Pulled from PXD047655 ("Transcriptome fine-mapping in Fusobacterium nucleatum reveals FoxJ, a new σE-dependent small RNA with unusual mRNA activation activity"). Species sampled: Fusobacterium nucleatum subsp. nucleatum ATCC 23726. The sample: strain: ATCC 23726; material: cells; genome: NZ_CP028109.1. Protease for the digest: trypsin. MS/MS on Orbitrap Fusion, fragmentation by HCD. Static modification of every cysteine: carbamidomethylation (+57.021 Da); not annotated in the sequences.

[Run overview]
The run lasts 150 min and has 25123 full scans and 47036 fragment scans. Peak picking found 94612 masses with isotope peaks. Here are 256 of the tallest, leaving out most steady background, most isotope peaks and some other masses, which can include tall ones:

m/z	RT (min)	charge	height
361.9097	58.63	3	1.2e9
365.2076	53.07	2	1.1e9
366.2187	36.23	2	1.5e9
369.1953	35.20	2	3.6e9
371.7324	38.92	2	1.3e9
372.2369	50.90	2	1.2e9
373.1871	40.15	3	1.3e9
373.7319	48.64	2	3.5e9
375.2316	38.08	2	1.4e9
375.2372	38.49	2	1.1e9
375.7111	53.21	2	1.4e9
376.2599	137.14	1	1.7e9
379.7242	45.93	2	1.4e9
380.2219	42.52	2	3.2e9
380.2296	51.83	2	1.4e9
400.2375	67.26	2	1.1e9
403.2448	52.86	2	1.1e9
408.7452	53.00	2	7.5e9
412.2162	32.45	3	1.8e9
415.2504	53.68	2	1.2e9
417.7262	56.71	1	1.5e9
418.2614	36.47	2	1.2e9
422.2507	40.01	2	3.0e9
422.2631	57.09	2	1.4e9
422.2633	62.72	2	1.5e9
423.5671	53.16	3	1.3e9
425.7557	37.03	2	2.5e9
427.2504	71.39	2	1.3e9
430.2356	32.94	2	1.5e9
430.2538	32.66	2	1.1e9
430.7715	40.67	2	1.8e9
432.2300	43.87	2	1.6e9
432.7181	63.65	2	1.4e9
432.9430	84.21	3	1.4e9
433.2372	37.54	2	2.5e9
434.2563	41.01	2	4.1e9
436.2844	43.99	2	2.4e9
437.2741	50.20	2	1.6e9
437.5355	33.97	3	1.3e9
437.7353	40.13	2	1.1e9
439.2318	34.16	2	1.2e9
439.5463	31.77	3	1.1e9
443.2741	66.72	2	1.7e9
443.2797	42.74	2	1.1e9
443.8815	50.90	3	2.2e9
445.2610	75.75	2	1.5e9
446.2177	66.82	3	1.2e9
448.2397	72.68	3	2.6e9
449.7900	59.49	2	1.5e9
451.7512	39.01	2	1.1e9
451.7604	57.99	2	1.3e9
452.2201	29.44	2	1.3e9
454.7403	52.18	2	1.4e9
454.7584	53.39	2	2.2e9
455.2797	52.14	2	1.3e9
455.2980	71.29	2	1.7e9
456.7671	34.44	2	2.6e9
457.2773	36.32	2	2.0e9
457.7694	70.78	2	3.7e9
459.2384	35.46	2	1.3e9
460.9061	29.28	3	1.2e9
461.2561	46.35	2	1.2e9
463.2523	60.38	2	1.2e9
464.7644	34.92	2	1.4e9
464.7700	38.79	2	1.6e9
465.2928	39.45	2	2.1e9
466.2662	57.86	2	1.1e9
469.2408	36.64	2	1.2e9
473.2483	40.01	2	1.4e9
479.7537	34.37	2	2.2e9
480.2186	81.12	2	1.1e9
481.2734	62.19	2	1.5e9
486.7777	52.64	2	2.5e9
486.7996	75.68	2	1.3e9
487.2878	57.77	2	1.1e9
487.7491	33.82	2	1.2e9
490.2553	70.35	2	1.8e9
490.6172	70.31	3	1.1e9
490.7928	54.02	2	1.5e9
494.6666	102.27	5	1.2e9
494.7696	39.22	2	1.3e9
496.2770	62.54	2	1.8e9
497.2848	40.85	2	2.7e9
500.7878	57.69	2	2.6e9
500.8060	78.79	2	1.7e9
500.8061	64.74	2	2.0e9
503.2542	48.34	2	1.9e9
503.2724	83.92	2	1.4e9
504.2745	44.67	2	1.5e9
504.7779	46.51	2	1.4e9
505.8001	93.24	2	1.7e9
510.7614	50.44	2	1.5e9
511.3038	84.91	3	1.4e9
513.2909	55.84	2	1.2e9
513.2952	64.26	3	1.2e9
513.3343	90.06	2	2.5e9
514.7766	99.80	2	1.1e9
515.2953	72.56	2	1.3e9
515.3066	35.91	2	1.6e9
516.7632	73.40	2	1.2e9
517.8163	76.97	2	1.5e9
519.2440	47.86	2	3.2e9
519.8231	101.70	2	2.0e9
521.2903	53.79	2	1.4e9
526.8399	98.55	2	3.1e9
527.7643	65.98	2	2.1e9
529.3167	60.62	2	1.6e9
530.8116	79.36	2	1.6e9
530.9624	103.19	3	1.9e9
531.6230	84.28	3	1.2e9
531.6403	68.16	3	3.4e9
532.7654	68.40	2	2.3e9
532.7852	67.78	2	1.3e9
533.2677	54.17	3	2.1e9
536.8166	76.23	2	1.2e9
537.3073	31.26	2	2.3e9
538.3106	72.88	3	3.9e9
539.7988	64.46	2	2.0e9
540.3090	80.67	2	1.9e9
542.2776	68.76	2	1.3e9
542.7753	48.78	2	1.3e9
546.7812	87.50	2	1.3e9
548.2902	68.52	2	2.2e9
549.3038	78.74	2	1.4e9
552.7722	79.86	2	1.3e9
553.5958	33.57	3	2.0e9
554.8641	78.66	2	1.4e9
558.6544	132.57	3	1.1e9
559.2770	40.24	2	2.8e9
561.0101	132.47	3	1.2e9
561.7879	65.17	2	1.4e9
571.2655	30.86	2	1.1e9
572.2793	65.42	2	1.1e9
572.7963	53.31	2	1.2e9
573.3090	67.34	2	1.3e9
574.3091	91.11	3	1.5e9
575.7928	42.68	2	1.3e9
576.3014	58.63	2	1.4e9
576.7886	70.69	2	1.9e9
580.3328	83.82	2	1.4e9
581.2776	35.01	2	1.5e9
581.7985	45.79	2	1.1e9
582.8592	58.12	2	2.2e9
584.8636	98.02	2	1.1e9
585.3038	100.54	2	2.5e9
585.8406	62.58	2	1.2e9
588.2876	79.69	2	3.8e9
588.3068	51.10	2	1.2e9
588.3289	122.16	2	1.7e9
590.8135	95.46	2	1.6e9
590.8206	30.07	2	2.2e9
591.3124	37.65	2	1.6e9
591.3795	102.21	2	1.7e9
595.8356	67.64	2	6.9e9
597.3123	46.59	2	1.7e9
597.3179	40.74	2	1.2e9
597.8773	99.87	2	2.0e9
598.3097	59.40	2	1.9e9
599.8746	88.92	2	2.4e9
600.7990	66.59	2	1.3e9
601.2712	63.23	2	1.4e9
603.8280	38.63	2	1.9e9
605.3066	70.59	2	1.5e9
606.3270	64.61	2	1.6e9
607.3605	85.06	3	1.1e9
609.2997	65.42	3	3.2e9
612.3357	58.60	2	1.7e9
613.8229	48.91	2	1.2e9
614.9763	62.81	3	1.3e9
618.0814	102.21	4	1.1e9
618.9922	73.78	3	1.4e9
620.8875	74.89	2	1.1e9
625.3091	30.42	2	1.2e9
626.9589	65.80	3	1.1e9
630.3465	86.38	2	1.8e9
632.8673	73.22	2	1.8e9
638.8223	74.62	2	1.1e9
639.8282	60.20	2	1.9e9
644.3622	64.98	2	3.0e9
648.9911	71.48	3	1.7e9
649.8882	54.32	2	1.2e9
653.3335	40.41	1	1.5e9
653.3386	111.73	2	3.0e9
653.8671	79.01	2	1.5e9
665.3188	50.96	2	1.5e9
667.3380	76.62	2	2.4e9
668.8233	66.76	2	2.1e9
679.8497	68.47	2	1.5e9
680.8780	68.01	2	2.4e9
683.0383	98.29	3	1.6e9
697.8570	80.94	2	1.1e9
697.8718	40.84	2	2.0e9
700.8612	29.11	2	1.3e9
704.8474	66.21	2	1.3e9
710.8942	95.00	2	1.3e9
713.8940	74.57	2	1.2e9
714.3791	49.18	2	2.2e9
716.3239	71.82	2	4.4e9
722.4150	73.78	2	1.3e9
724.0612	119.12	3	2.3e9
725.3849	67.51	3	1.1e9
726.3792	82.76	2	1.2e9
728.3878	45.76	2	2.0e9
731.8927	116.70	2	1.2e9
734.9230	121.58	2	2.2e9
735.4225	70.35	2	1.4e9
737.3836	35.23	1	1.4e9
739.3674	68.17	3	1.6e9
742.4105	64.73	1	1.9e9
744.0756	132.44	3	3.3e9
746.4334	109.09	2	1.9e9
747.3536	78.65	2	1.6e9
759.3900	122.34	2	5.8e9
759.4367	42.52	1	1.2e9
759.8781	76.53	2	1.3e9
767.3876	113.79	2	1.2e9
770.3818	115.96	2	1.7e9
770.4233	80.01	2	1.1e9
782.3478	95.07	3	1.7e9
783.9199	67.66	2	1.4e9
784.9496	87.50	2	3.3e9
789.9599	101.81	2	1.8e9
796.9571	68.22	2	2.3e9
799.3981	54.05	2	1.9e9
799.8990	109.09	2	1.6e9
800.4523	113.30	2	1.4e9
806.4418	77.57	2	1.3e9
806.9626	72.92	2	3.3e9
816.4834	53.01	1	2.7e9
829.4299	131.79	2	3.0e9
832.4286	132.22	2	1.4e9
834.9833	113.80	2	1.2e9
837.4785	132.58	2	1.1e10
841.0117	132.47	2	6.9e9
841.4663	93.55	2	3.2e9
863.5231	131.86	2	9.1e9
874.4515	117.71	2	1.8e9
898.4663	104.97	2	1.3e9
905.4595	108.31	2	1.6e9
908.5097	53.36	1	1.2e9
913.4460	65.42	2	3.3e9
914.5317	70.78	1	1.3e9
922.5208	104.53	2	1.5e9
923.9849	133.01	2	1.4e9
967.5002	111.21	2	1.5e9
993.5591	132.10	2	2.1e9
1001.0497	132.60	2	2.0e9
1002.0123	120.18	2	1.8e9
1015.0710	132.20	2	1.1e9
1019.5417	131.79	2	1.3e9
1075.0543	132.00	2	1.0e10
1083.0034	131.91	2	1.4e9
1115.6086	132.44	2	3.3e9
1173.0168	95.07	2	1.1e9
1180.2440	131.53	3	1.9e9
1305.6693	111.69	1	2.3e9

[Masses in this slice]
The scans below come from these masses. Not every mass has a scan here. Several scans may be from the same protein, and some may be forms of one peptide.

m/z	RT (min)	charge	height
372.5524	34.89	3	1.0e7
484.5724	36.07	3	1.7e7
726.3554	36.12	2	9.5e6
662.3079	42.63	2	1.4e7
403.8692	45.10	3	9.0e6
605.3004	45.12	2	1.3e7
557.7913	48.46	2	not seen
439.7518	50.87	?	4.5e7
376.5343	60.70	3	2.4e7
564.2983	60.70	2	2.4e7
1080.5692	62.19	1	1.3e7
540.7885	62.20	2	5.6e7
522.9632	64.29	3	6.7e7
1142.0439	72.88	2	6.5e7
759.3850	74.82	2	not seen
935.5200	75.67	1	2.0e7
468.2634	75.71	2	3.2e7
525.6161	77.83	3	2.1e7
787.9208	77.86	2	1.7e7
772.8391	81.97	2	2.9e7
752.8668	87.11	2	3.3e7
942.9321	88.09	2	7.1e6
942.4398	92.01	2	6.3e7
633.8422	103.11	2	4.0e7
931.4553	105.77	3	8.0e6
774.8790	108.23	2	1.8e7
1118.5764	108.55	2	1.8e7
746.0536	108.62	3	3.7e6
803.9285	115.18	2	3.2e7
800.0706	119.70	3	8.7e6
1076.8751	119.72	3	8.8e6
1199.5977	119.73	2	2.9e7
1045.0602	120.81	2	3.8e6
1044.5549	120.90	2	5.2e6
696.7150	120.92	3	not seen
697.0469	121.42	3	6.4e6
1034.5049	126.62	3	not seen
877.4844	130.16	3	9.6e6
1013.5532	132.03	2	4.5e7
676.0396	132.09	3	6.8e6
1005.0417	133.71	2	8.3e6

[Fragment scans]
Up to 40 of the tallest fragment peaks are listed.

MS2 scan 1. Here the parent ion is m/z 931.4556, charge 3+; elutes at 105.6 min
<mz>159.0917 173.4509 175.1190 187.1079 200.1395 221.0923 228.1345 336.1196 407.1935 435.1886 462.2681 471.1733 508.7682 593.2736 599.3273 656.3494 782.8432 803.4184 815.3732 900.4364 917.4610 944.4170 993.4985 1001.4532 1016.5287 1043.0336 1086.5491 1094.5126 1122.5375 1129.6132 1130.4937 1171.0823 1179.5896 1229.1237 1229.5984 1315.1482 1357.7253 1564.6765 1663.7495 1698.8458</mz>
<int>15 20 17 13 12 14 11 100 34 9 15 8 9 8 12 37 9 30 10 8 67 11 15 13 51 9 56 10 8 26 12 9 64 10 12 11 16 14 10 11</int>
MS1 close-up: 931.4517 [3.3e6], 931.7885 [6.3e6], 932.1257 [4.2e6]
Top hit: YGDVWSVMRPEDEVIVNFGHTSVR
Reliability: 99%
Fragment annotation: 175.12 y1, 462.27 y4, 599.33 y5, 656.35 y6, 803.42 y7, 917.46 y8, 1016.53 y9, 508.77 y9++, 1129.61 y10, 1357.73 y12, 1698.85 y15, 993.50 y17++, 1043.03 y18++, 1086.55 y19++, 1179.59 y20++, 1229.12 y21++, 1315.15 y23++, 221.09 b2, 336.12 b3, 435.19 b4, 1094.51 b9, 1564.68 b13, 782.84 b13++, 1663.75 b14, 900.44 y8-NH3, 1171.08 y20-NH3++, 407.19 a4, 187.11 int(SV), 471.17 int(PEDE), 159.09 Imm-W

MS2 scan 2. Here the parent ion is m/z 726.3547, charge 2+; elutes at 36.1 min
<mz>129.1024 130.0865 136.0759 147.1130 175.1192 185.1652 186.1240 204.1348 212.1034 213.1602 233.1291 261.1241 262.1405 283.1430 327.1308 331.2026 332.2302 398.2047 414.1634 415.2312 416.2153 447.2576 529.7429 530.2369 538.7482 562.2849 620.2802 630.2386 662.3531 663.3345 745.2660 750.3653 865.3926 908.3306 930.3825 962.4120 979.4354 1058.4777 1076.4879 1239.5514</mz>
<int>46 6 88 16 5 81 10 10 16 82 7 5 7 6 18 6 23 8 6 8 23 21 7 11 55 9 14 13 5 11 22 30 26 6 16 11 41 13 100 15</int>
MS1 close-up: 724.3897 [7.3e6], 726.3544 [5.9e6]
Top hit: VLYPNDSTDDGKK
Reliability: 98%
Fragment annotation: 147.11 y1, 332.23 y3, 447.26 y4, 562.28 y5, 663.33 y6, 750.37 y7, 865.39 y8, 979.44 y9, 1076.49 y10, 538.75 y10++, 1239.55 y11, 620.28 y11++, 213.16 b2, 129.10 y1-H2O, 130.09 y1-NH3, 962.41 y9-NH3, 1058.48 y10-H2O, 529.74 y10-H2O++, 530.24 y10-NH3++, 185.17 a2, 186.12 int(GK), 212.10 int(PN), 233.13 int(YP-CO), 261.12 int(YP), 327.13 int(PND), 414.16 int(PNDS), 630.24 int(PNDSTD), 136.08 Imm-Y

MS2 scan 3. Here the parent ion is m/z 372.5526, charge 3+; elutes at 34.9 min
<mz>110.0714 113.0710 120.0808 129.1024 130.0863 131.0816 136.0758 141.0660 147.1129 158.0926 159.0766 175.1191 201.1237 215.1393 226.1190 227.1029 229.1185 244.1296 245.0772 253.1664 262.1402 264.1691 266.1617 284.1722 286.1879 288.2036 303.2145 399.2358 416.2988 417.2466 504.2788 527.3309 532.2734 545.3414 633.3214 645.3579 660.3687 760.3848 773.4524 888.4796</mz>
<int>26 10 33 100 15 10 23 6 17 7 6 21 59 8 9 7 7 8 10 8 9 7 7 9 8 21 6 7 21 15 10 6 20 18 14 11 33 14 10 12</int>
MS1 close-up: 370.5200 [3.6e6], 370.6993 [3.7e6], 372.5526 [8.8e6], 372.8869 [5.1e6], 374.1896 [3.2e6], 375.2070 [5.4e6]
Top hit: VKDIDELRK
Reliability: 99%
Fragment annotation: 147.11 y1, 303.21 y2, 416.30 y3, 545.34 y4, 660.37 y5, 773.45 y6, 888.48 y7, 129.10 y1-H2O, 130.09 y1-NH3, 286.19 y2-NH3, 527.33 y4-H2O, 264.17 y4-H2O++, 399.24 int(ELR)

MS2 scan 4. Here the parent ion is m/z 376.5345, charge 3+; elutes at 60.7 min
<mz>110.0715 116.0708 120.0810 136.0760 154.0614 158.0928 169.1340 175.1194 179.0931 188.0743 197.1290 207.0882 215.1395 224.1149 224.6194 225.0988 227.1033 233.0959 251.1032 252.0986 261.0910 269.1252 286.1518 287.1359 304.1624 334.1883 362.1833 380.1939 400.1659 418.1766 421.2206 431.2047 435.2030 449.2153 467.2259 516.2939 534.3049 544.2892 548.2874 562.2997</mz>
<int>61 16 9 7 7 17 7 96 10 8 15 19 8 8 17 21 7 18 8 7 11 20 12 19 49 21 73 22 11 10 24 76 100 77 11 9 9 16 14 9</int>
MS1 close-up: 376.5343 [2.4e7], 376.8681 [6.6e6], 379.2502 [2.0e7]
Top hit: EIHSLLMER
Reliability: 99%
Fragment annotation: 175.12 y1, 304.16 y2, 435.20 y3, 548.29 y4, 380.19 b3, 467.23 b4, 158.09 y1-NH3, 286.15 y2-H2O, 287.14 y2-NH3, 418.18 y3-NH3, 362.18 b3-H2O, 449.22 b4-H2O, 562.30 b5-H2O, 215.14 a2, 207.09 int(HS-H2O), 225.10 int(HS), 233.10 int(ME-CO), 261.09 int(ME), 110.07 Imm-H

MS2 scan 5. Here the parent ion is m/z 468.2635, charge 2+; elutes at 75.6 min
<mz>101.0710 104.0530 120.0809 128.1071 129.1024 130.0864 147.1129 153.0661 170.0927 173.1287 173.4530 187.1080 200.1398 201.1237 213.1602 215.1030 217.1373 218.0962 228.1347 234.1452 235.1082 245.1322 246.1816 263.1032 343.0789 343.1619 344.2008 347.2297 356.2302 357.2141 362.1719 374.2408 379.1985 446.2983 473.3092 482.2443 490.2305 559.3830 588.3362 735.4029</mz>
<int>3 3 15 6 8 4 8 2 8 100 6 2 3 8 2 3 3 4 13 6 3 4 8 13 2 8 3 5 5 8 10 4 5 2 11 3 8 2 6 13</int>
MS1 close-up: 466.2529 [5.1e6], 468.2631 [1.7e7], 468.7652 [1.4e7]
Top hit: SIFDVQVK
Reliability: 95%
Fragment annotation: 147.11 y1, 246.18 y2, 374.24 y3, 473.31 y4, 588.34 y5, 735.40 y6, 201.12 b2, 129.10 y1-H2O, 130.09 y1-NH3, 356.23 y3-H2O, 357.21 y3-NH3, 173.13 a2, 187.11 int(DV-CO), 200.14 int(VQ-CO), 215.10 int(DV), 228.13 int(VQ), 235.11 int(FD-CO), 263.10 int(FD), 343.16 int(DVQ), 362.17 int(FDV), 490.23 int(FDVQ), 101.07 Imm-Q, 120.08 Imm-F

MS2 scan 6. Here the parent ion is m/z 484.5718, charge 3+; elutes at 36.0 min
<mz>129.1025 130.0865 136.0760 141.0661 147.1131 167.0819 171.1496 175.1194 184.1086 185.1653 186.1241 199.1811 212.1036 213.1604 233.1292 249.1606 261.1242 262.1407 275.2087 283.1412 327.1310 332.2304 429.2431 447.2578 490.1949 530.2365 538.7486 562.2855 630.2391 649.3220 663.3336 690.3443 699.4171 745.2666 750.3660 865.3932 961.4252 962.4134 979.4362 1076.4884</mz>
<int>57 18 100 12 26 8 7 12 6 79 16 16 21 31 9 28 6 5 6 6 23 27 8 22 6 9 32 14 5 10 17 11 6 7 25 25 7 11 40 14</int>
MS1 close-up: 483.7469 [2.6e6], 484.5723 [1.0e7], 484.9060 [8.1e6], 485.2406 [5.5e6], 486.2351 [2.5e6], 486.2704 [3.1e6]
Same neutral mass as scan 2, in a different charge state and at about the same time. Shared peaks include scan 2's y4, y5, y6, y7, y8, y9, y10 and y10++.
Top hit: VLYPNDSTDDGKK
Reliability: 99%
Fragment annotation: 147.11 y1, 275.21 y2, 332.23 y3, 447.26 y4, 562.29 y5, 663.33 y6, 750.37 y7, 865.39 y8, 979.44 y9, 1076.49 y10, 538.75 y10++, 213.16 b2, 129.10 y1-H2O, 130.09 y1-NH3, 429.24 y4-H2O, 961.43 y9-H2O, 962.41 y9-NH3, 530.24 y10-NH3++, 185.17 a2, 184.11 int(PN-CO), 186.12 int(GK), 212.10 int(PN), 233.13 int(YP-CO), 261.12 int(YP), 327.13 int(PND), 490.19 int(YPND), 630.24 int(PNDSTD), 136.08 Imm-Y

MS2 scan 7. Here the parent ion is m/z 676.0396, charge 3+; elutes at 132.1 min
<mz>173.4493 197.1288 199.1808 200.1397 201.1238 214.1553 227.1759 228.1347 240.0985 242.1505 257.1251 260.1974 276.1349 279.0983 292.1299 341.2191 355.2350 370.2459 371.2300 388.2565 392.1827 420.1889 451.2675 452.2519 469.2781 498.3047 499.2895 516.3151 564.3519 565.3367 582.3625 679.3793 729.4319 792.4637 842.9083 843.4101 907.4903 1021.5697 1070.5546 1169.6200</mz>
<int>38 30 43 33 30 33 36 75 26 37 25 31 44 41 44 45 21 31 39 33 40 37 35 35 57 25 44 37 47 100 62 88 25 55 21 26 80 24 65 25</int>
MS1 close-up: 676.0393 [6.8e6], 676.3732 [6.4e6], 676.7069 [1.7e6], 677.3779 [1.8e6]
Top hit: QLLNIFQVYDLYQQLK
Reliability: 99%
Fragment annotation: 260.20 y2, 388.26 y3, 516.32 y4, 679.38 y5, 792.46 y6, 907.49 y7, 1070.55 y8, 1169.62 y9, 242.15 b2, 355.24 b3, 469.28 b4, 582.36 b5, 729.43 b6, 370.25 y3-H2O, 371.23 y3-NH3, 498.30 y4-H2O, 499.29 y4-NH3, 451.27 b4-H2O, 452.25 b4-NH3, 564.35 b5-H2O, 565.34 b5-NH3, 214.16 a2, 199.18 int(LL-CO), 200.14 int(LN-CO), 227.18 int(LL), 228.13 int(LN), 257.13 int(QQ), 276.13 int(FQ), 279.10 int(YD), 292.13 int(YQ), 341.22 int(LLN), 392.18 int(YDL), 420.19 int(YQQ)

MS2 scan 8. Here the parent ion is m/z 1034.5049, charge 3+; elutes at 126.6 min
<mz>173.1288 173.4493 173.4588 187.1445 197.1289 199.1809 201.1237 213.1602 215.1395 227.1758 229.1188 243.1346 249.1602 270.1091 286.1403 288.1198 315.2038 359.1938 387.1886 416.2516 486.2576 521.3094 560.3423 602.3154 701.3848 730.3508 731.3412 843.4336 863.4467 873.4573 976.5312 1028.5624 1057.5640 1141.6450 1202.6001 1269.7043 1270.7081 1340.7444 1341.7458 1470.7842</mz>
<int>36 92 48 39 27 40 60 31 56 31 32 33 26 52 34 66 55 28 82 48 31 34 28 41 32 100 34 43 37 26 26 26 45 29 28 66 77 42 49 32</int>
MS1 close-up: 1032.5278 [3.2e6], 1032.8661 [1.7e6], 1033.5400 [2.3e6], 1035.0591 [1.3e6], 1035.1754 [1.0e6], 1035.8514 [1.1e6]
Top hit: DDPVRLFSTILEEM[+15.9949]DFSNLMQVFPNK
Reliability: 25%
Alternatives: LGDYILTPVTFSSIDSASSSYFNN[+0.9840]NFIK (prob. 5%)
More than one sequence is compatible with the scan.
Fragment annotation, taking the likeliest candidate: 863.45 y7, 976.53 y8, 843.43 b7

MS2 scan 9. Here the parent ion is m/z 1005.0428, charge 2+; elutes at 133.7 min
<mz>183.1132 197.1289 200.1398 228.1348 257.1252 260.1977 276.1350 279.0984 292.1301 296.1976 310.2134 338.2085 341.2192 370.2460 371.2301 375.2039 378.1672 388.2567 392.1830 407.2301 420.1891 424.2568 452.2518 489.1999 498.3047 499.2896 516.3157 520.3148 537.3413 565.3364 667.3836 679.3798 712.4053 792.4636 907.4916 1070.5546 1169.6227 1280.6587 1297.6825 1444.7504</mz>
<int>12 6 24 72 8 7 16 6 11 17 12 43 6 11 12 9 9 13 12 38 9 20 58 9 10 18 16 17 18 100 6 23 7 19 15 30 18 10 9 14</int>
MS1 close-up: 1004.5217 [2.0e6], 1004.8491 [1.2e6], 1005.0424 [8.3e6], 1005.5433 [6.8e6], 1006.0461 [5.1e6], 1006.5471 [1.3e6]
Compared with scan 7, the neutral mass is about 17.03 Da lighter. The peaks in common include that scan's y2, y3, y4, y5, y6, y7, y8 and y9. Shifted by that mass: that scan's b3 to 338.21, b4 to 452.25, b5 to 565.34, b6 to 712.41.
Top hit: [-17.0265]-QLLNIFQVYDLYQQLK
Reliability: 99%
Fragment annotation: 260.20 y2, 388.26 y3, 516.32 y4, 679.38 y5, 792.46 y6, 907.49 y7, 1070.55 y8, 1169.62 y9, 1297.68 y10, 1444.75 y11, 338.21 b3, 452.25 b4, 565.34 b5, 712.41 b6, 370.25 y3-H2O, 371.23 y3-NH3, 498.30 y4-H2O, 499.29 y4-NH3, 1280.66 y10-NH3, 197.13 a2, 310.21 a3, 424.26 a4, 537.34 a5, 200.14 int(LN-CO), 228.13 int(LN), 257.13 int(QQ), 276.14 int(FQ), 279.10 int(YD), 292.13 int(YQ), 341.22 int(LLN), 375.20 int(NIF), 378.17 int(VYD), 392.18 int(YDL), 420.19 int(YQQ)

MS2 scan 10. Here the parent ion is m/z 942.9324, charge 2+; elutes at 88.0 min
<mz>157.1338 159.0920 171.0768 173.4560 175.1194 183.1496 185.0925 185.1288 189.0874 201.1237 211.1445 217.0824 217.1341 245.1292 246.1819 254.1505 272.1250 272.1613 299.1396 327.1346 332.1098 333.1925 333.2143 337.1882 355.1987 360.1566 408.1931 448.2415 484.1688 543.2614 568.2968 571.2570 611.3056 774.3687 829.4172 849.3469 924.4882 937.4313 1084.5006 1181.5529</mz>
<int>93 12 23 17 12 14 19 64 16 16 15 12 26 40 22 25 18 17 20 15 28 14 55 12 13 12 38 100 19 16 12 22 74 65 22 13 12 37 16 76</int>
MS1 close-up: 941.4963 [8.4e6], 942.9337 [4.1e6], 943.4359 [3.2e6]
Top hit: ALSTTDDPFYYYN[+0.9840]SVK
Reliability: 99%
Fragment annotation: 246.18 y2, 333.21 y3, 448.24 y4, 611.31 y5, 774.37 y6, 937.43 y7, 1084.50 y8, 1181.55 y9, 185.13 b2, 272.16 b3, 254.15 b3-H2O, 355.20 b4-H2O, 157.13 a2, 171.08 int(ST-H2O), 189.09 int(ST), 201.12 int(LS), 217.08 int(TD), 217.13 int(PF-CO), 245.13 int(PF), 299.14 int(YY-CO), 327.13 int(YY), 332.11 int(TDD), 360.16 int(DPF), 408.19 int(PFY), 571.26 int(PFYY), 849.35 int(PFYYYN[+0.9840])

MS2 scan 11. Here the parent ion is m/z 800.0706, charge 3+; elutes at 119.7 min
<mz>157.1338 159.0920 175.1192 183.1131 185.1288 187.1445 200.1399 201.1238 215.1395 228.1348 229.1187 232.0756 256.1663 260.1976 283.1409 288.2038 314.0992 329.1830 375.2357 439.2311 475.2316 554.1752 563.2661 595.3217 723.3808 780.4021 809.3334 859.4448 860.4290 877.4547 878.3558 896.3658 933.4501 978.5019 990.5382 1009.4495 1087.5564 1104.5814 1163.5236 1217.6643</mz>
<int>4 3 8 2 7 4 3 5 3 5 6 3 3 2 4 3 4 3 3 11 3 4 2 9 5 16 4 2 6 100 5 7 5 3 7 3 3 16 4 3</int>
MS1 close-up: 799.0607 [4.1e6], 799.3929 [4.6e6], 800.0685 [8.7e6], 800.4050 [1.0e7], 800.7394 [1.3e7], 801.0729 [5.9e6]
Top hit: LAACFMDSLATLNLPGQGYSIR
Reliability: 99%
Fragment annotation: 175.12 y1, 288.20 y2, 375.24 y3, 595.32 y5, 723.38 y6, 780.40 y7, 877.45 y8, 439.23 y8++, 990.54 y9, 1104.58 y10, 1217.66 y11, 185.13 b2, 256.17 b3, 563.27 b5, 809.33 b7, 896.37 b8, 1009.45 b9, 859.44 y8-H2O, 860.43 y8-NH3, 1087.56 y10-NH3, 878.36 b8-H2O, 1163.52 b11-H2O, 157.13 a2, 183.11 int(SL-H2O), 187.14 int(TL-CO), 200.14 int(LN-CO), 201.12 int(SL), 215.14 int(TL), 228.13 int(LN), 232.08 int(AC), 283.14 int(PGQ), 329.18 int(TLN), 554.18 int(CFMD)

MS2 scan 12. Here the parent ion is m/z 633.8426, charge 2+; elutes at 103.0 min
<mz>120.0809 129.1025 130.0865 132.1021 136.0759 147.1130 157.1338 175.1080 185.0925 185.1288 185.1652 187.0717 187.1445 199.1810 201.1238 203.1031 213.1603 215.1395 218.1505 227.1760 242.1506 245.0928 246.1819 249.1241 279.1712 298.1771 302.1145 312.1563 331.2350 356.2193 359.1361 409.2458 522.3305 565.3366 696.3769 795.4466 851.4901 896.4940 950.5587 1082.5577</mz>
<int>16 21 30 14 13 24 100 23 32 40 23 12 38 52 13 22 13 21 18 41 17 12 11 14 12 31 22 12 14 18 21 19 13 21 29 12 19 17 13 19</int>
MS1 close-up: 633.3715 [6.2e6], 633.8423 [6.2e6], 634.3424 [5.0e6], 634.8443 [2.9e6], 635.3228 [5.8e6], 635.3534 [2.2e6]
Top hit: ALGETVMSFIAK
Reliability: 99%
Fragment annotation: 147.11 y1, 218.15 y2, 331.24 y3, 565.34 y5, 696.38 y6, 795.45 y7, 896.49 y8, 1082.56 y10, 185.13 b2, 242.15 b3, 129.10 y1-H2O, 130.09 y1-NH3, 201.12 y2-NH3, 157.13 a2, 187.07 int(GE), 120.08 Imm-F

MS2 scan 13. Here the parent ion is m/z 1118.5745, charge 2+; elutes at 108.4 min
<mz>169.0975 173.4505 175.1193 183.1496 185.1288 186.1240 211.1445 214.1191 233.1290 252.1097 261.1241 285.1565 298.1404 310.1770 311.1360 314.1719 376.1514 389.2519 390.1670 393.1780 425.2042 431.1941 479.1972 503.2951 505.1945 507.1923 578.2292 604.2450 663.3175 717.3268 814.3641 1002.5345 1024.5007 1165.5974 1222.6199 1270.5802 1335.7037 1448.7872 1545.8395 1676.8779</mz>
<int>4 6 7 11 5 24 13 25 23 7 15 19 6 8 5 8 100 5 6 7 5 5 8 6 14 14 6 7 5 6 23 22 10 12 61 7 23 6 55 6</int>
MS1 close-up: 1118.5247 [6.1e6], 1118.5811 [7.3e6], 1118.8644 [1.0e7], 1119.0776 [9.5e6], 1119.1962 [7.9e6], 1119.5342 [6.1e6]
Top hit: ALPYDMPIIGYGTNNINTLR
Reliability: 99%
Fragment annotation: 175.12 y1, 389.25 y3, 503.30 y4, 1002.53 y9, 1165.60 y10, 1222.62 y11, 1335.70 y12, 1448.79 y13, 1545.84 y14, 1676.88 y15, 185.13 b2, 376.15 int(PYD), 507.19 int(PYDM), 604.25 int(PYDMP), 717.33 int(PYDMPI)
Apparently also in the isolation window: NVAVFDTAFHQTMKPEAFMYPLPYEDYK/3 at m/z 1118.19, with 214.12 b2, 285.16 b3, 310.18 y2, 425.20 y3, 814.36 y6, 1024.50 y8

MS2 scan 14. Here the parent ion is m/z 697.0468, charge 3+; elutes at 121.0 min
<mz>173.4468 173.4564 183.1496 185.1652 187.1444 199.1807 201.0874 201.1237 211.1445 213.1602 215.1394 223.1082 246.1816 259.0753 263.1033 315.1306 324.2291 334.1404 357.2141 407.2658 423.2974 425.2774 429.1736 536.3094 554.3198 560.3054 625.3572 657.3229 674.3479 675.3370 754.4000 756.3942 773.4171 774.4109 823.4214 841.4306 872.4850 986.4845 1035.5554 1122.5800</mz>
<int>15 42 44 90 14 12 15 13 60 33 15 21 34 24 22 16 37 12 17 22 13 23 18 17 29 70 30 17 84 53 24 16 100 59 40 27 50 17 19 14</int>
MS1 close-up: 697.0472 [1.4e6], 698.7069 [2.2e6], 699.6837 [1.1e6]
Top hit: VLPLLTEAESYVVNGQEVK selected as M+1
Reliability: 90%
Fragment annotation: 246.18 y2, 560.31 y5, 674.35 y6, 773.42 y7, 872.49 y8, 1035.56 y9, 1122.58 y10, 213.16 b2, 423.30 b4, 357.21 y3-H2O, 657.32 y6-NH3, 756.39 y7-NH3, 185.17 a2, 183.15 int(LP-CO), 187.14 int(LT-CO), 201.09 int(EA), 211.14 int(LP), 215.14 int(LT), 315.13 int(GQE), 324.23 int(LPL), 425.28 int(PLLT), 429.17 int(NGQE), 554.32 int(PLLTE), 625.36 int(PLLTEA)

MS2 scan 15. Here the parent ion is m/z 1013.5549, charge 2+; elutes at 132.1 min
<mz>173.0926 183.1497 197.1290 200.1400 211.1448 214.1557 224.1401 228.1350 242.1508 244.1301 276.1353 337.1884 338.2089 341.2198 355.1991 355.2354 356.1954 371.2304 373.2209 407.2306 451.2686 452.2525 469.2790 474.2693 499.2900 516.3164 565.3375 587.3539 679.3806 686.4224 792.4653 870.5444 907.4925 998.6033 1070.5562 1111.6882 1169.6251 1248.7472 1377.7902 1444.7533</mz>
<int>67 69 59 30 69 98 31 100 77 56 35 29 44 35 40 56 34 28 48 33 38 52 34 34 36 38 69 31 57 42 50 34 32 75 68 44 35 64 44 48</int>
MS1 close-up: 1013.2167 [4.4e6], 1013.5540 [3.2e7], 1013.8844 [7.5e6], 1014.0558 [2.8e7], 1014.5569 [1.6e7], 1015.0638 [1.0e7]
The same neutral mass as scan 7, in a different charge state and at about the same time. The peaks in common include that scan's b3, b4, y4, y5, y6, y7, y8 and y9.
Top hit: QLLNIFQVYDLYQQLK
Reliability: 99%
Fragment annotation: 516.32 y4, 679.38 y5, 792.47 y6, 907.49 y7, 1070.56 y8, 1169.63 y9, 1444.75 y11, 242.15 b2, 355.24 b3, 469.28 b4, 371.23 y3-NH3, 499.29 y4-NH3, 224.14 b2-H2O, 338.21 b3-NH3, 451.27 b4-H2O, 452.25 b4-NH3, 565.34 b5-NH3, 214.16 a2, 200.14 int(LN-CO), 228.14 int(LN), 276.14 int(FQ), 341.22 int(LLN)

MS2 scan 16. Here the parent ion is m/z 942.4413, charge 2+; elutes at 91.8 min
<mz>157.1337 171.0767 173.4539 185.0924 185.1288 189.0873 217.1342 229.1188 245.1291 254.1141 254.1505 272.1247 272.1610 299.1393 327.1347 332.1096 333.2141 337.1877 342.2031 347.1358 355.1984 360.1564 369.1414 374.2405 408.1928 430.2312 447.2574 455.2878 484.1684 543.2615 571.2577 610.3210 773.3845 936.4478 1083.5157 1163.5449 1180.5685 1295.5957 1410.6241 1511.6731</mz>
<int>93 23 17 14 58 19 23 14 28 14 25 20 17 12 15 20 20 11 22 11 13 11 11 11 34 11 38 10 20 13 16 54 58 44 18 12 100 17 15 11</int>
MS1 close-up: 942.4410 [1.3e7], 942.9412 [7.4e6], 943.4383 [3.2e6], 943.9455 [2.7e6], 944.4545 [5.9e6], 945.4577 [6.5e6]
Against scan 10, the neutral mass is about 0.98 Da lighter. The peaks in common include scan 10's b2, b3 and y3. Moved by the same mass: that scan's y4 to 447.26, y5 to 610.32, y6 to 773.38, y7 to 936.45, y8 to 1083.52.
Top hit: ALSTTDDPFYYYNSVK
Reliability: 99%
Fragment annotation: 333.21 y3, 447.26 y4, 610.32 y5, 773.38 y6, 936.45 y7, 1083.52 y8, 1180.57 y9, 1295.60 y10, 1410.62 y11, 1511.67 y12, 185.13 b2, 272.16 b3, 430.23 y4-NH3, 1163.54 y9-NH3, 254.15 b3-H2O, 355.20 b4-H2O, 157.13 a2, 171.08 int(ST-H2O), 189.09 int(ST), 217.13 int(PF-CO), 245.13 int(PF), 299.14 int(YY-CO), 327.13 int(YY), 332.11 int(TDD), 360.16 int(DPF), 408.19 int(PFY), 571.26 int(PFYY)

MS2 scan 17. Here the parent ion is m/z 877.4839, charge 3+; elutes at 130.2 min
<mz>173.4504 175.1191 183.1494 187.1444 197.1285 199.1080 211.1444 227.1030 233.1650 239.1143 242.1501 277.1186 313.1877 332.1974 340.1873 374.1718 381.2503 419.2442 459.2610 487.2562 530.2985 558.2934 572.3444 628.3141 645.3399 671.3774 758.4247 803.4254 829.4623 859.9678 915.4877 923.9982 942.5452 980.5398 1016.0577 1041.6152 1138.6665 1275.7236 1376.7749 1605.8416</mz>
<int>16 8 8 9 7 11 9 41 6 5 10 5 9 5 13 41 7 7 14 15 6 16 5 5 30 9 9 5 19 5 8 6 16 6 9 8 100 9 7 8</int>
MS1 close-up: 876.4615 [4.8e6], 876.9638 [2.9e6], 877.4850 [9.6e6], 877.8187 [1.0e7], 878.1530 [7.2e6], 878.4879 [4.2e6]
Top hit: IPEFIAIQLNDTHPVIAIPELMR
Reliability: 99%
Fragment annotation: 175.12 y1, 419.24 y3, 645.34 y5, 758.42 y6, 829.46 y7, 942.55 y8, 1041.62 y9, 1138.67 y10, 1275.72 y11, 1376.77 y12, 1605.84 y14, 803.43 y14++, 859.97 y15++, 924.00 y16++, 980.54 y17++, 1016.06 y18++, 211.14 b2, 340.19 b3, 487.26 b4, 671.38 b6, 628.31 y5-NH3, 915.49 y16-NH3++, 183.15 a2, 459.26 a4, 197.13 int(PV), 199.11 int(PE-CO), 227.10 int(PE), 239.11 int(TH), 242.15 int(IQ), 277.12 int(EF), 313.19 int(AIQ), 332.20 int(FIA), 374.17 int(PEF), 381.25 int(PVIA), 558.29 int(PEFIA)

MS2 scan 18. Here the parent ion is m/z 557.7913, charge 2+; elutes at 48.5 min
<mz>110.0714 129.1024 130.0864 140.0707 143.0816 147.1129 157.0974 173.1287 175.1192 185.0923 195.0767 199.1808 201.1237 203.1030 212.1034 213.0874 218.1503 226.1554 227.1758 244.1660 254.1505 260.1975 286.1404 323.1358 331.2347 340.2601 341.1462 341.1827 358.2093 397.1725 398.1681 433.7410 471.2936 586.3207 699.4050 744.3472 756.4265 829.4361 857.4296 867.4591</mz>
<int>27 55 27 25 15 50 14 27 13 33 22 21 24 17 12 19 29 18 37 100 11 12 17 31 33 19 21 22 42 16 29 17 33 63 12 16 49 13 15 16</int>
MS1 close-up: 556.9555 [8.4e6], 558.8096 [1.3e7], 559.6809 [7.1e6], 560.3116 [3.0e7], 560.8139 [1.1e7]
Top hit: ETQGIDINPK
Reliability: 99%
Fragment annotation: 147.11 y1, 244.17 y2, 358.21 y3, 471.29 y4, 586.32 y5, 699.41 y6, 756.43 y7, 129.10 y1-H2O, 130.09 y1-NH3, 226.16 y2-H2O, 341.18 y3-NH3, 867.46 y8-NH3, 433.74 y8-H2O++, 213.09 b2-H2O, 341.15 b3-H2O, 398.17 b4-H2O, 203.10 a2, 212.10 int(NP), 286.14 int(GID)

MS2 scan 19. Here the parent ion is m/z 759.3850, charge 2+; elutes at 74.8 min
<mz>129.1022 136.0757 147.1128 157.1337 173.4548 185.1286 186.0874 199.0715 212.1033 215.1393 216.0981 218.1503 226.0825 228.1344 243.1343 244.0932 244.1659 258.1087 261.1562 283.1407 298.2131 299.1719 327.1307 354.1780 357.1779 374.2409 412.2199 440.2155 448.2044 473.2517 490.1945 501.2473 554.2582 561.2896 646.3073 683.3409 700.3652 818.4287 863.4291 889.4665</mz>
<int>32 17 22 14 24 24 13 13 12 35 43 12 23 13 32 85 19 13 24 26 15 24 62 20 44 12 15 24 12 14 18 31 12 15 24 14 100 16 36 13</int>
Top hit: NELANLYPNDINK
Reliability: 99%
Fragment annotation: 147.11 y1, 261.16 y2, 374.24 y3, 700.37 y6, 863.43 y7, 244.09 b2, 357.18 b3, 129.10 y1-H2O, 683.34 y6-NH3, 226.08 b2-H2O, 216.10 a2, 157.13 int(LA-CO), 185.13 int(LA), 186.09 int(AN), 212.10 int(PN), 215.14 int(EL-CO), 228.13 int(NL), 243.13 int(EL), 299.17 int(LAN), 327.13 int(PND), 440.22 int(PNDI), 490.19 int(YPND), 554.26 int(PNDIN), 136.08 Imm-Y

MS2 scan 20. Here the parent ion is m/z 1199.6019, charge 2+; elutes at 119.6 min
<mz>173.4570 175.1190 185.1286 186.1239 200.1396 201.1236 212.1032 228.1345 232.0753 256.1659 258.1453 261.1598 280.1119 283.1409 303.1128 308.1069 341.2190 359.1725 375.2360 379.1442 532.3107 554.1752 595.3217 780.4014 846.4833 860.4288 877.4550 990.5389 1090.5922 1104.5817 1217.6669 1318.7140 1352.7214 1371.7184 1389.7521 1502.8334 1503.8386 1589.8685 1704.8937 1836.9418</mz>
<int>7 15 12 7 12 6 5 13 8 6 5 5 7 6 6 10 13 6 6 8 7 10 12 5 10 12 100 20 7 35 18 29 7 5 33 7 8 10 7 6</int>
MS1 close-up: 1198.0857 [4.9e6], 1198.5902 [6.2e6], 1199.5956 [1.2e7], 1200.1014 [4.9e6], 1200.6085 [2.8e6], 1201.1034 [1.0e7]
The same neutral mass as scan 11, at another charge and at about the same time. The peaks in common include scan 11's y1, y3, y5, y7, y8, y9, y10 and y11.
Top hit: LAACFMDSLATLNLPGQGYSIR
Reliability: 99%
Fragment annotation: 175.12 y1, 375.24 y3, 595.32 y5, 780.40 y7, 877.46 y8, 990.54 y9, 1104.58 y10, 1217.67 y11, 1318.71 y12, 1389.75 y13, 1502.83 y14, 1589.87 y15, 1704.89 y16, 185.13 b2, 256.17 b3, 860.43 y8-NH3, 200.14 int(LN-CO), 201.12 int(SL), 228.13 int(LN), 232.08 int(AC), 280.11 int(CF-CO), 283.14 int(PGQ), 303.11 int(AAC), 308.11 int(CF), 341.22 int(LNL), 379.14 int(ACF), 554.18 int(CFMD), 1503.84 y14 isotope

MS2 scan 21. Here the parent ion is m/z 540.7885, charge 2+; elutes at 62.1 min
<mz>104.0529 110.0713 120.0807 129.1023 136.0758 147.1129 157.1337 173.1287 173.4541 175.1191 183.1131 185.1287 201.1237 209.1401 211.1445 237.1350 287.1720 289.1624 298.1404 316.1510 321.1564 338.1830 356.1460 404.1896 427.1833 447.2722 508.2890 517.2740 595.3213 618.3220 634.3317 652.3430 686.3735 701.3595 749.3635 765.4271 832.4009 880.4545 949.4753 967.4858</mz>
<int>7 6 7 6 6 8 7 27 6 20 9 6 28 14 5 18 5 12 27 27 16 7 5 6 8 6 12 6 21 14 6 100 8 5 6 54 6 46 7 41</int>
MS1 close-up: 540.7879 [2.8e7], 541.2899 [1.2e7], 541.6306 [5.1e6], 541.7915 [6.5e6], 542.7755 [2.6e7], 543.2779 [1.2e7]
Top hit: LSDLGSGIYR
Reliability: 99%
Fragment annotation: 175.12 y1, 338.18 y2, 508.29 y4, 595.32 y5, 652.34 y6, 765.43 y7, 880.45 y8, 967.49 y9, 201.12 b2, 316.15 b3, 321.16 y2-NH3, 289.16 y5-H2O++, 634.33 y6-H2O, 949.48 y9-H2O, 183.11 b2-H2O, 298.14 b3-H2O, 173.13 a2, 136.08 Imm-Y

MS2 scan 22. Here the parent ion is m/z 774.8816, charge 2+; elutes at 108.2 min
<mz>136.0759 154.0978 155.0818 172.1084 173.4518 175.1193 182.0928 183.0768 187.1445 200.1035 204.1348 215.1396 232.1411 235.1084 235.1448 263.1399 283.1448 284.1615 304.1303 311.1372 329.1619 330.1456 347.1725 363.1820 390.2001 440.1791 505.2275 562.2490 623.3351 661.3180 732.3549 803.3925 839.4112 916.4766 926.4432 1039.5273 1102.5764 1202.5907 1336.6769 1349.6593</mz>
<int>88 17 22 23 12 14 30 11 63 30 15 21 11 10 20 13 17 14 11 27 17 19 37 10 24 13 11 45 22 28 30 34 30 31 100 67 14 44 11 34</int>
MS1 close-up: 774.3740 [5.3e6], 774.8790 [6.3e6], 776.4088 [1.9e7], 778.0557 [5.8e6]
Top hit: QAFYLSSEFLMGR
Reliability: 99%
Fragment annotation: 175.12 y1, 232.14 y2, 363.18 y3, 623.34 y5, 839.41 y7, 1039.53 y9, 1202.59 y10, 1349.66 y11, 200.10 b2, 347.17 b3, 182.09 b2-H2O, 183.08 b2-NH3, 329.16 b3-H2O, 330.15 b3-NH3, 172.11 a2, 283.14 int(FY-CO), 311.14 int(FY), 390.20 int(EFL), 136.08 Imm-Y

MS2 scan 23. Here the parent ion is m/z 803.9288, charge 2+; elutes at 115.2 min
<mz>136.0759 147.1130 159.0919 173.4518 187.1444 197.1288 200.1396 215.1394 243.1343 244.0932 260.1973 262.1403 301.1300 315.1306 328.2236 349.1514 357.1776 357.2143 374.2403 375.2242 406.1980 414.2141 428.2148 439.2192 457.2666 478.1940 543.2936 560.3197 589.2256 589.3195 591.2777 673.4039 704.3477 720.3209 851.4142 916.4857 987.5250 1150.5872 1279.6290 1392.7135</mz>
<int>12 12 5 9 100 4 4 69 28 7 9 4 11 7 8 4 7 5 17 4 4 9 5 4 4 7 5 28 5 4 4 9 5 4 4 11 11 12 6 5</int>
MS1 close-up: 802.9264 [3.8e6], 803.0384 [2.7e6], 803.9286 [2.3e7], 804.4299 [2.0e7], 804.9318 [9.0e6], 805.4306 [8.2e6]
Top hit: TILEYANEIWNIK
Reliability: 99%
Fragment annotation: 147.11 y1, 260.20 y2, 374.24 y3, 560.32 y4, 673.40 y5, 916.49 y7, 987.53 y8, 1150.59 y9, 1279.63 y10, 1392.71 y11, 215.14 b2, 328.22 b3, 457.27 b4, 357.21 y3-NH3, 543.29 y4-NH3, 197.13 b2-H2O, 187.14 a2, 243.13 int(LE), 244.09 int(NE), 301.13 int(WN), 315.13 int(ANE), 349.15 int(YAN), 357.18 int(NEI), 406.20 int(LEY), 414.21 int(IWN), 428.21 int(ANEI), 478.19 int(EYAN), 136.08 Imm-Y, 159.09 Imm-W

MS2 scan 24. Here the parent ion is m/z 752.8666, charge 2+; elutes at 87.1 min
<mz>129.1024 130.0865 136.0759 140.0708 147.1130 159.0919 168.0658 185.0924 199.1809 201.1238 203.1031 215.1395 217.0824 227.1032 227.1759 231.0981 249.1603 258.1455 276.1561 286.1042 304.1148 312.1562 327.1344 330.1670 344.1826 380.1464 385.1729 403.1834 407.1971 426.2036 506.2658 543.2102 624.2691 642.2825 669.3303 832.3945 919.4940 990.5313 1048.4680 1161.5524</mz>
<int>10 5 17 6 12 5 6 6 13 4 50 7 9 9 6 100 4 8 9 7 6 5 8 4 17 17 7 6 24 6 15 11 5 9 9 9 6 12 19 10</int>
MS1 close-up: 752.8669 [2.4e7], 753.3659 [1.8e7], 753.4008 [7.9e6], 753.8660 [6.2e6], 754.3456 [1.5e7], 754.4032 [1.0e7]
Top hit: TEILSEYYVMEK
Reliability: 99%
Fragment annotation: 147.11 y1, 276.16 y2, 407.20 y3, 506.27 y4, 669.33 y5, 832.39 y6, 1048.47 y8, 1161.55 y9, 231.10 b2, 344.18 b3, 129.10 y1-H2O, 130.09 y1-NH3, 258.15 y2-H2O, 203.10 a2, 199.18 int(IL-CO), 201.12 int(LS), 217.08 int(SE), 227.18 int(IL), 312.16 int(LSE-H2O), 327.13 int(YY), 330.17 int(LSE), 380.15 int(SEY), 426.20 int(YYV), 543.21 int(SEYY), 136.08 Imm-Y

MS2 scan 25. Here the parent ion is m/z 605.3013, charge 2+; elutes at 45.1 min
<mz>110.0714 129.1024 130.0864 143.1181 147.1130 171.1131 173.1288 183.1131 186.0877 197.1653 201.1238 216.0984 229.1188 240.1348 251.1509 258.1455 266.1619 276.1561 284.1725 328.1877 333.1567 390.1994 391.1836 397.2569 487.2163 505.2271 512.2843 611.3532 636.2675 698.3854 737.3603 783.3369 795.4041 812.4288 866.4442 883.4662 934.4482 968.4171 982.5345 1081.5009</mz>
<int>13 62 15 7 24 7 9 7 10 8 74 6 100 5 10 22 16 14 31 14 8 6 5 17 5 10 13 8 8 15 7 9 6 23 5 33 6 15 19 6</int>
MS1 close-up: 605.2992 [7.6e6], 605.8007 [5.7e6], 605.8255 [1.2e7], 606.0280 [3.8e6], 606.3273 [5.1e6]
Top hit: KLGQFMNDEK
Reliability: 99%
Fragment annotation: 147.11 y1, 276.16 y2, 391.18 y3, 505.23 y4, 636.27 y5, 783.34 y6, 968.42 y8, 1081.50 y9, 934.45 b8, 129.10 y1-H2O, 130.09 y1-NH3, 258.15 y2-H2O, 487.22 y4-H2O, 333.16 int(GQF)
Apparently also in the isolation window: VEVANSVDLHK/2 at m/z 605.83, with 229.12 b2, 284.17 y2, 328.19 b3, 397.26 y3, 512.28 y4, 611.35 y5, 698.39 y6, 812.43 y7, 883.47 y8, 982.53 y9

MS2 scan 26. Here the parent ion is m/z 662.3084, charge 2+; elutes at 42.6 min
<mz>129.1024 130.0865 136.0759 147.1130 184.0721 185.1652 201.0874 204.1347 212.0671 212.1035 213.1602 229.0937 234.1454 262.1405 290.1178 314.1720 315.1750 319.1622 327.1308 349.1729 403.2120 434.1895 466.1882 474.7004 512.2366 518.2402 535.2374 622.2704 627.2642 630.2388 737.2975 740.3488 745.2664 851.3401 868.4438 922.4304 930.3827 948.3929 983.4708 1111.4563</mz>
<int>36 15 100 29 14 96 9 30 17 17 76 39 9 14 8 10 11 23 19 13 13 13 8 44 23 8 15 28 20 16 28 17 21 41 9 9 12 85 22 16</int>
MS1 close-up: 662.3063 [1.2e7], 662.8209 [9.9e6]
Against scan 6, the neutral mass is about 128.09 Da lighter. Recurring here: scan 6's b2 and y1. Shifted by that mass: scan 6's y3 to 204.13 (y2 here), y4 to 319.16 (y3 here), y5 to 434.19 (y4 here), y6 to 535.24 (y5 here), y7 to 622.27 (y6 here).
Top hit: VLYPNDSTDDGK
Reliability: 99%
Fragment annotation: 147.11 y1, 204.13 y2, 319.16 y3, 434.19 y4, 535.24 y5, 622.27 y6, 737.30 y7, 851.34 y8, 948.39 y9, 474.70 y9++, 1111.46 y10, 213.16 b2, 129.10 y1-H2O, 130.09 y1-NH3, 930.38 y9-H2O, 466.19 y9-NH3++, 185.17 a2, 212.10 int(PN), 327.13 int(PND), 630.24 int(PNDSTD), 136.08 Imm-Y
Apparently also in the isolation window: NNIDKIDYSDK/2 at m/z 662.82, with 229.09 b2, 262.14 y2, 349.17 y3, 512.24 y4, 627.26 y5, 740.35 y6, 868.44 y7, 983.47 y8

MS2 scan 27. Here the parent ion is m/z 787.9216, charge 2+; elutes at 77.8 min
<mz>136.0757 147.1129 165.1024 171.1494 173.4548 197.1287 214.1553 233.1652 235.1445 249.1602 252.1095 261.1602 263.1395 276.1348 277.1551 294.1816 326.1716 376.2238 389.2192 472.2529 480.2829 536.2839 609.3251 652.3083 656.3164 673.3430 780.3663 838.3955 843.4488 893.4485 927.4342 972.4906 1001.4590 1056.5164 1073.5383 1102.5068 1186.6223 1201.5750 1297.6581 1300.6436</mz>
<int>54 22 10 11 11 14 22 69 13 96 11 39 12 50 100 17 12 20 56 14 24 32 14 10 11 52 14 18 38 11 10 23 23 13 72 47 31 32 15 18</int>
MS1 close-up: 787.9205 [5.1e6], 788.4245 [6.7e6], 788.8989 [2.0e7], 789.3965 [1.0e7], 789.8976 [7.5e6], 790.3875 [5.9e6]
Top hit: IFQITEGIHNQFK
Reliability: 99%
Fragment annotation: 147.11 y1, 294.18 y2, 536.28 y4, 673.34 y5, 843.45 y7, 972.49 y8, 1073.54 y9, 1186.62 y10, 261.16 b2, 389.22 b3, 277.16 y2-NH3, 656.32 y5-NH3, 1056.52 y9-NH3, 1297.66 y11-NH3, 233.17 a2, 252.11 int(HN), 276.13 int(FQ)

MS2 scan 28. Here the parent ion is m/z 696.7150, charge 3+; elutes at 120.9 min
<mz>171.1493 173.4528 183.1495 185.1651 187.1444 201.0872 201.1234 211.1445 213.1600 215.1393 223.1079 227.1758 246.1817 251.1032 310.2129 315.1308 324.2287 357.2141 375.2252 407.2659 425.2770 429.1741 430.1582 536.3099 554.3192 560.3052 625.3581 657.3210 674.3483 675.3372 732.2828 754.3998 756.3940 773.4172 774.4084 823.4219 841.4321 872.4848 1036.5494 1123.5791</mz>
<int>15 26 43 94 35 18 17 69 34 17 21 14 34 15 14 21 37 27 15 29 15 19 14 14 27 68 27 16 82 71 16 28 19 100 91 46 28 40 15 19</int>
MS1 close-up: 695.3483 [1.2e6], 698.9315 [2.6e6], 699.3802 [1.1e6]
Top hit: VLPLLTEAESYVVNGQEVK
Reliability: 90%
Fragment annotation: 246.18 y2, 375.23 y3, 560.31 y5, 674.35 y6, 773.42 y7, 872.48 y8, 213.16 b2, 310.21 b3, 357.21 y3-H2O, 657.32 y6-NH3, 756.39 y7-NH3, 185.17 a2, 183.15 int(LP-CO), 187.14 int(LT-CO), 201.09 int(EA), 211.14 int(LP), 215.14 int(LT), 223.11 int(SY-CO), 227.18 int(LL), 251.10 int(SY), 315.13 int(GQE), 324.23 int(LPL), 425.28 int(PLLT), 429.17 int(NGQE), 554.32 int(PLLTE), 625.36 int(PLLTEA)

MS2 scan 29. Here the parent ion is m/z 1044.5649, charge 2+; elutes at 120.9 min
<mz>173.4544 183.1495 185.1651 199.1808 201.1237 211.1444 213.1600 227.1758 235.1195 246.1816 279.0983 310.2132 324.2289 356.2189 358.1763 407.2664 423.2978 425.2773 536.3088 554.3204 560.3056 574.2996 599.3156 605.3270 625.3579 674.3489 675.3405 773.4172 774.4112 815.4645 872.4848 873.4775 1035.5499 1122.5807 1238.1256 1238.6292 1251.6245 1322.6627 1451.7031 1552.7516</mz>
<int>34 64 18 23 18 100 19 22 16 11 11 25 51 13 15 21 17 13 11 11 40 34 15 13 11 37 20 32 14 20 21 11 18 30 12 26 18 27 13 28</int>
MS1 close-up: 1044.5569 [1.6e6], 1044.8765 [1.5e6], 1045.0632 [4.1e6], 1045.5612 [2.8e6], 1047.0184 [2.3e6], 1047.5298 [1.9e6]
The same neutral mass as scan 28, at another charge and at about the same time. Recurring here: that scan's b2, b3, y2, y5, y6, y7 and y8.
Top hit: VLPLLTEAESYVVNGQEVK
Reliability: 99%
Fragment annotation: 246.18 y2, 560.31 y5, 674.35 y6, 773.42 y7, 872.48 y8, 1035.55 y9, 1122.58 y10, 1251.62 y11, 1322.66 y12, 1451.70 y13, 1552.75 y14, 213.16 b2, 310.21 b3, 423.30 b4, 185.17 a2, 324.23 int(LPL), 425.28 int(PLLT), 554.32 int(PLLTE), 625.36 int(PLLTEA)

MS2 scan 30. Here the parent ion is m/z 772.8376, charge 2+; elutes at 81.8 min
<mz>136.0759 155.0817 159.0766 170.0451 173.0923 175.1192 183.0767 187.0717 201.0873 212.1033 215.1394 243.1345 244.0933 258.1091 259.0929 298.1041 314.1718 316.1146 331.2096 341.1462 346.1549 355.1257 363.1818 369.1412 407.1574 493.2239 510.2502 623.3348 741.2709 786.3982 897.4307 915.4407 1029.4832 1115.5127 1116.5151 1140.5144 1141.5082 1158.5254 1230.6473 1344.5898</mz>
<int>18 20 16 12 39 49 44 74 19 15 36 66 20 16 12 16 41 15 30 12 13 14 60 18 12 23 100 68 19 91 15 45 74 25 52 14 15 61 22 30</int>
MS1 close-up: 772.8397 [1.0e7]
Top hit: EAGEENEYIFGMR
Reliability: 99%
Fragment annotation: 175.12 y1, 363.18 y3, 510.25 y4, 623.33 y5, 786.40 y6, 915.44 y7, 1029.48 y8, 1158.53 y9, 1344.59 y11, 201.09 b2, 258.11 b3, 346.15 y3-NH3, 493.22 y4-NH3, 897.43 y7-H2O, 1140.51 y9-H2O, 1141.51 y9-NH3, 183.08 b2-H2O, 369.14 b4-H2O, 741.27 b7-H2O, 173.09 a2, 159.08 int(GE-CO), 187.07 int(GE), 244.09 int(EN), 259.09 int(EE), 298.10 int(GEE-H2O), 316.11 int(GEE), 407.16 int(NEY), 136.08 Imm-Y

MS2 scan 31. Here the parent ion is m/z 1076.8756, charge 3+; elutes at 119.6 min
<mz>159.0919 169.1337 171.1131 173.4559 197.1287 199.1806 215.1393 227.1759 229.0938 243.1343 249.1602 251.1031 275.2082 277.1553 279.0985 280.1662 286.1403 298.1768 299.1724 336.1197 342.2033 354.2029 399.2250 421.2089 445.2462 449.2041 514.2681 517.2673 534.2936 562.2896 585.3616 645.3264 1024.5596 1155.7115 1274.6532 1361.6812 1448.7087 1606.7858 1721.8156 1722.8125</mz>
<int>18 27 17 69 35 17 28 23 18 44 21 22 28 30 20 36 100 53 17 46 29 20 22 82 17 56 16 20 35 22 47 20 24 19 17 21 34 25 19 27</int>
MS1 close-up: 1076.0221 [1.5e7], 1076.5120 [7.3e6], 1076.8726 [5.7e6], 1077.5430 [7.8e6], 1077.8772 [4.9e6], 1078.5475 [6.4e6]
Top hit: LGDYILTPVTFSSIDSASSSYFNNNFIKK
Reliability: 90%
Fragment annotation: 275.21 y2, 1024.56 y8, 1274.65 y10, 1361.68 y11, 1448.71 y12, 1606.79 y14, 1721.82 y15, 171.11 b2, 286.14 b3, 449.20 b4, 562.29 b5, 421.21 a4, 534.29 a5, 280.17 int(TPV-H2O), 298.18 int(TPV), 336.12 int(GDY), 399.23 int(TPVT), 445.25 int(PVTF), 1722.81 y15 isotope

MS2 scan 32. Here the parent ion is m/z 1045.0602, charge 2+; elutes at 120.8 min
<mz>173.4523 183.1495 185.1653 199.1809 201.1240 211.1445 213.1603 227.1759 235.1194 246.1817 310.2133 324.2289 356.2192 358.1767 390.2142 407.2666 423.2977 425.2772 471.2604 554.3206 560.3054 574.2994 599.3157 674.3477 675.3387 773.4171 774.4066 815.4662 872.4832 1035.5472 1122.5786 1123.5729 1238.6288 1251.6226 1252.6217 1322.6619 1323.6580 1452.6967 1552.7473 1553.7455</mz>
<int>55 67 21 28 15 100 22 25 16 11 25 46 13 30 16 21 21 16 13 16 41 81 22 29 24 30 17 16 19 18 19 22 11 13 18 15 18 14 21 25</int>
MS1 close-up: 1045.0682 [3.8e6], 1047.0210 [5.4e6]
Top hit: VLPLLTEAESYVVNGQEVK selected as M+1
Reliability: 90%
Fragment annotation: 246.18 y2, 560.31 y5, 674.35 y6, 773.42 y7, 872.48 y8, 1035.55 y9, 1122.58 y10, 1251.62 y11, 1322.66 y12, 1552.75 y14, 213.16 b2, 310.21 b3, 423.30 b4, 185.17 a2, 324.23 int(LPL), 425.28 int(PLLT), 554.32 int(PLLTE), 1123.57 y10 isotope, 1252.62 y11 isotope, 1323.66 y12 isotope, 1553.75 y14 isotope

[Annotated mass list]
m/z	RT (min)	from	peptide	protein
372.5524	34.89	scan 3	VKDIDELRK	glgP
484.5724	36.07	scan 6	VLYPNDSTDDGKK	glgP
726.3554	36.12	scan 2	VLYPNDSTDDGKK	glgP
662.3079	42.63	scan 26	VLYPNDSTDDGK	glgP
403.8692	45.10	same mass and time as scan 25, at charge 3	KLGQFMNDEK	glgP
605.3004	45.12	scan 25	KLGQFMNDEK	glgP
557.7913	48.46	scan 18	ETQGIDINPK	glgP
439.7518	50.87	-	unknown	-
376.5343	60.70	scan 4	EIHSLLMER	glgP
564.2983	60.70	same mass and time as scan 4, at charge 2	EIHSLLMER	glgP
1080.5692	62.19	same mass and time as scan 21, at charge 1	LSDLGSGIYR	glgP
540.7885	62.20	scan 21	LSDLGSGIYR	glgP
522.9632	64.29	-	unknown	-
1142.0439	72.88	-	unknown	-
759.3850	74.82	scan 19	NELANLYPNDINK	glgP
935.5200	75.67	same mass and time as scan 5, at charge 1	SIFDVQVK	glgP
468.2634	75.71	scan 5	SIFDVQVK	glgP
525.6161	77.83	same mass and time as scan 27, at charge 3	IFQITEGIHNQFK	glgP
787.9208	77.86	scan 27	IFQITEGIHNQFK	glgP
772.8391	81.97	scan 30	EAGEENEYIFGMR	glgP
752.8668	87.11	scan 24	TEILSEYYVMEK	Uncharacterized protein (D5RCE3)
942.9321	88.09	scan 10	ALSTTDDPFYYYN[+0.9840]SVK	Uncharacterized protein (D5RCE3)
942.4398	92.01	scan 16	ALSTTDDPFYYYNSVK	Uncharacterized protein (D5RCE3)
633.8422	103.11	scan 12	ALGETVMSFIAK	glgP
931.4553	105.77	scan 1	YGDVWSVMRPEDEVIVNFGHTSVR	glgP
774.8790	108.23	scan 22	QAFYLSSEFLMGR	glgP
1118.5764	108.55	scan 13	ALPYDMPIIGYGTNNINTLR	glgP
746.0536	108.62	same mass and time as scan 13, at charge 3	ALPYDMPIIGYGTNNINTLR	glgP
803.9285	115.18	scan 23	TILEYANEIWNIK	glgP
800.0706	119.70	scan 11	LAACFMDSLATLNLPGQGYSIR	glgP
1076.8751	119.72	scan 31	LGDYILTPVTFSSIDSASSSYFNNNFIKK	Uncharacterized protein (D5RCE3)
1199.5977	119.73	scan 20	LAACFMDSLATLNLPGQGYSIR	glgP
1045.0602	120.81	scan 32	VLPLLTEAESYVVNGQEVK selected as M+1	Uncharacterized protein (D5RCE3)
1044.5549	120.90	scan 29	VLPLLTEAESYVVNGQEVK	Uncharacterized protein (D5RCE3)
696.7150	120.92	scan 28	VLPLLTEAESYVVNGQEVK	Uncharacterized protein (D5RCE3)
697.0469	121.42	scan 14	VLPLLTEAESYVVNGQEVK selected as M+1	Uncharacterized protein (D5RCE3)
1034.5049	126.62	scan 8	DDPVRLFSTILEEM[+15.9949]DFSNLMQVFPNK (only a guess)	-
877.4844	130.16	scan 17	IPEFIAIQLNDTHPVIAIPELMR	glgP
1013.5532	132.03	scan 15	QLLNIFQVYDLYQQLK	glgP
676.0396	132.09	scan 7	QLLNIFQVYDLYQQLK	glgP
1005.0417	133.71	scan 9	[-17.0265]-QLLNIFQVYDLYQQLK	glgP

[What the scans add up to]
- Scans 1, 2, 3, 4, 5, 6, 7, 9, 11, 12, 13, 15, 17, 18, 19, 20, 21, 22, 23, 25, 26, 27 and 30: 19 peptides of Alpha-1,4 glucan phosphorylase (glgP, D5RDL7). These scans cover residues 60-71, 85-97, 143-164, 189-232, 268-280, 312-334, 382-407, 500-509, 531-548, 556-571, 682-703, 730-748 and 797-809 of its 814 residues.
- Scans 10, 14, 16, 24, 28, 29, 31 and 32: 4 peptides of Uncharacterized protein (HMPREF0397_0878, D5RCE3). These scans cover residues 18-48, 59-74 and 81-109 of its 109 residues.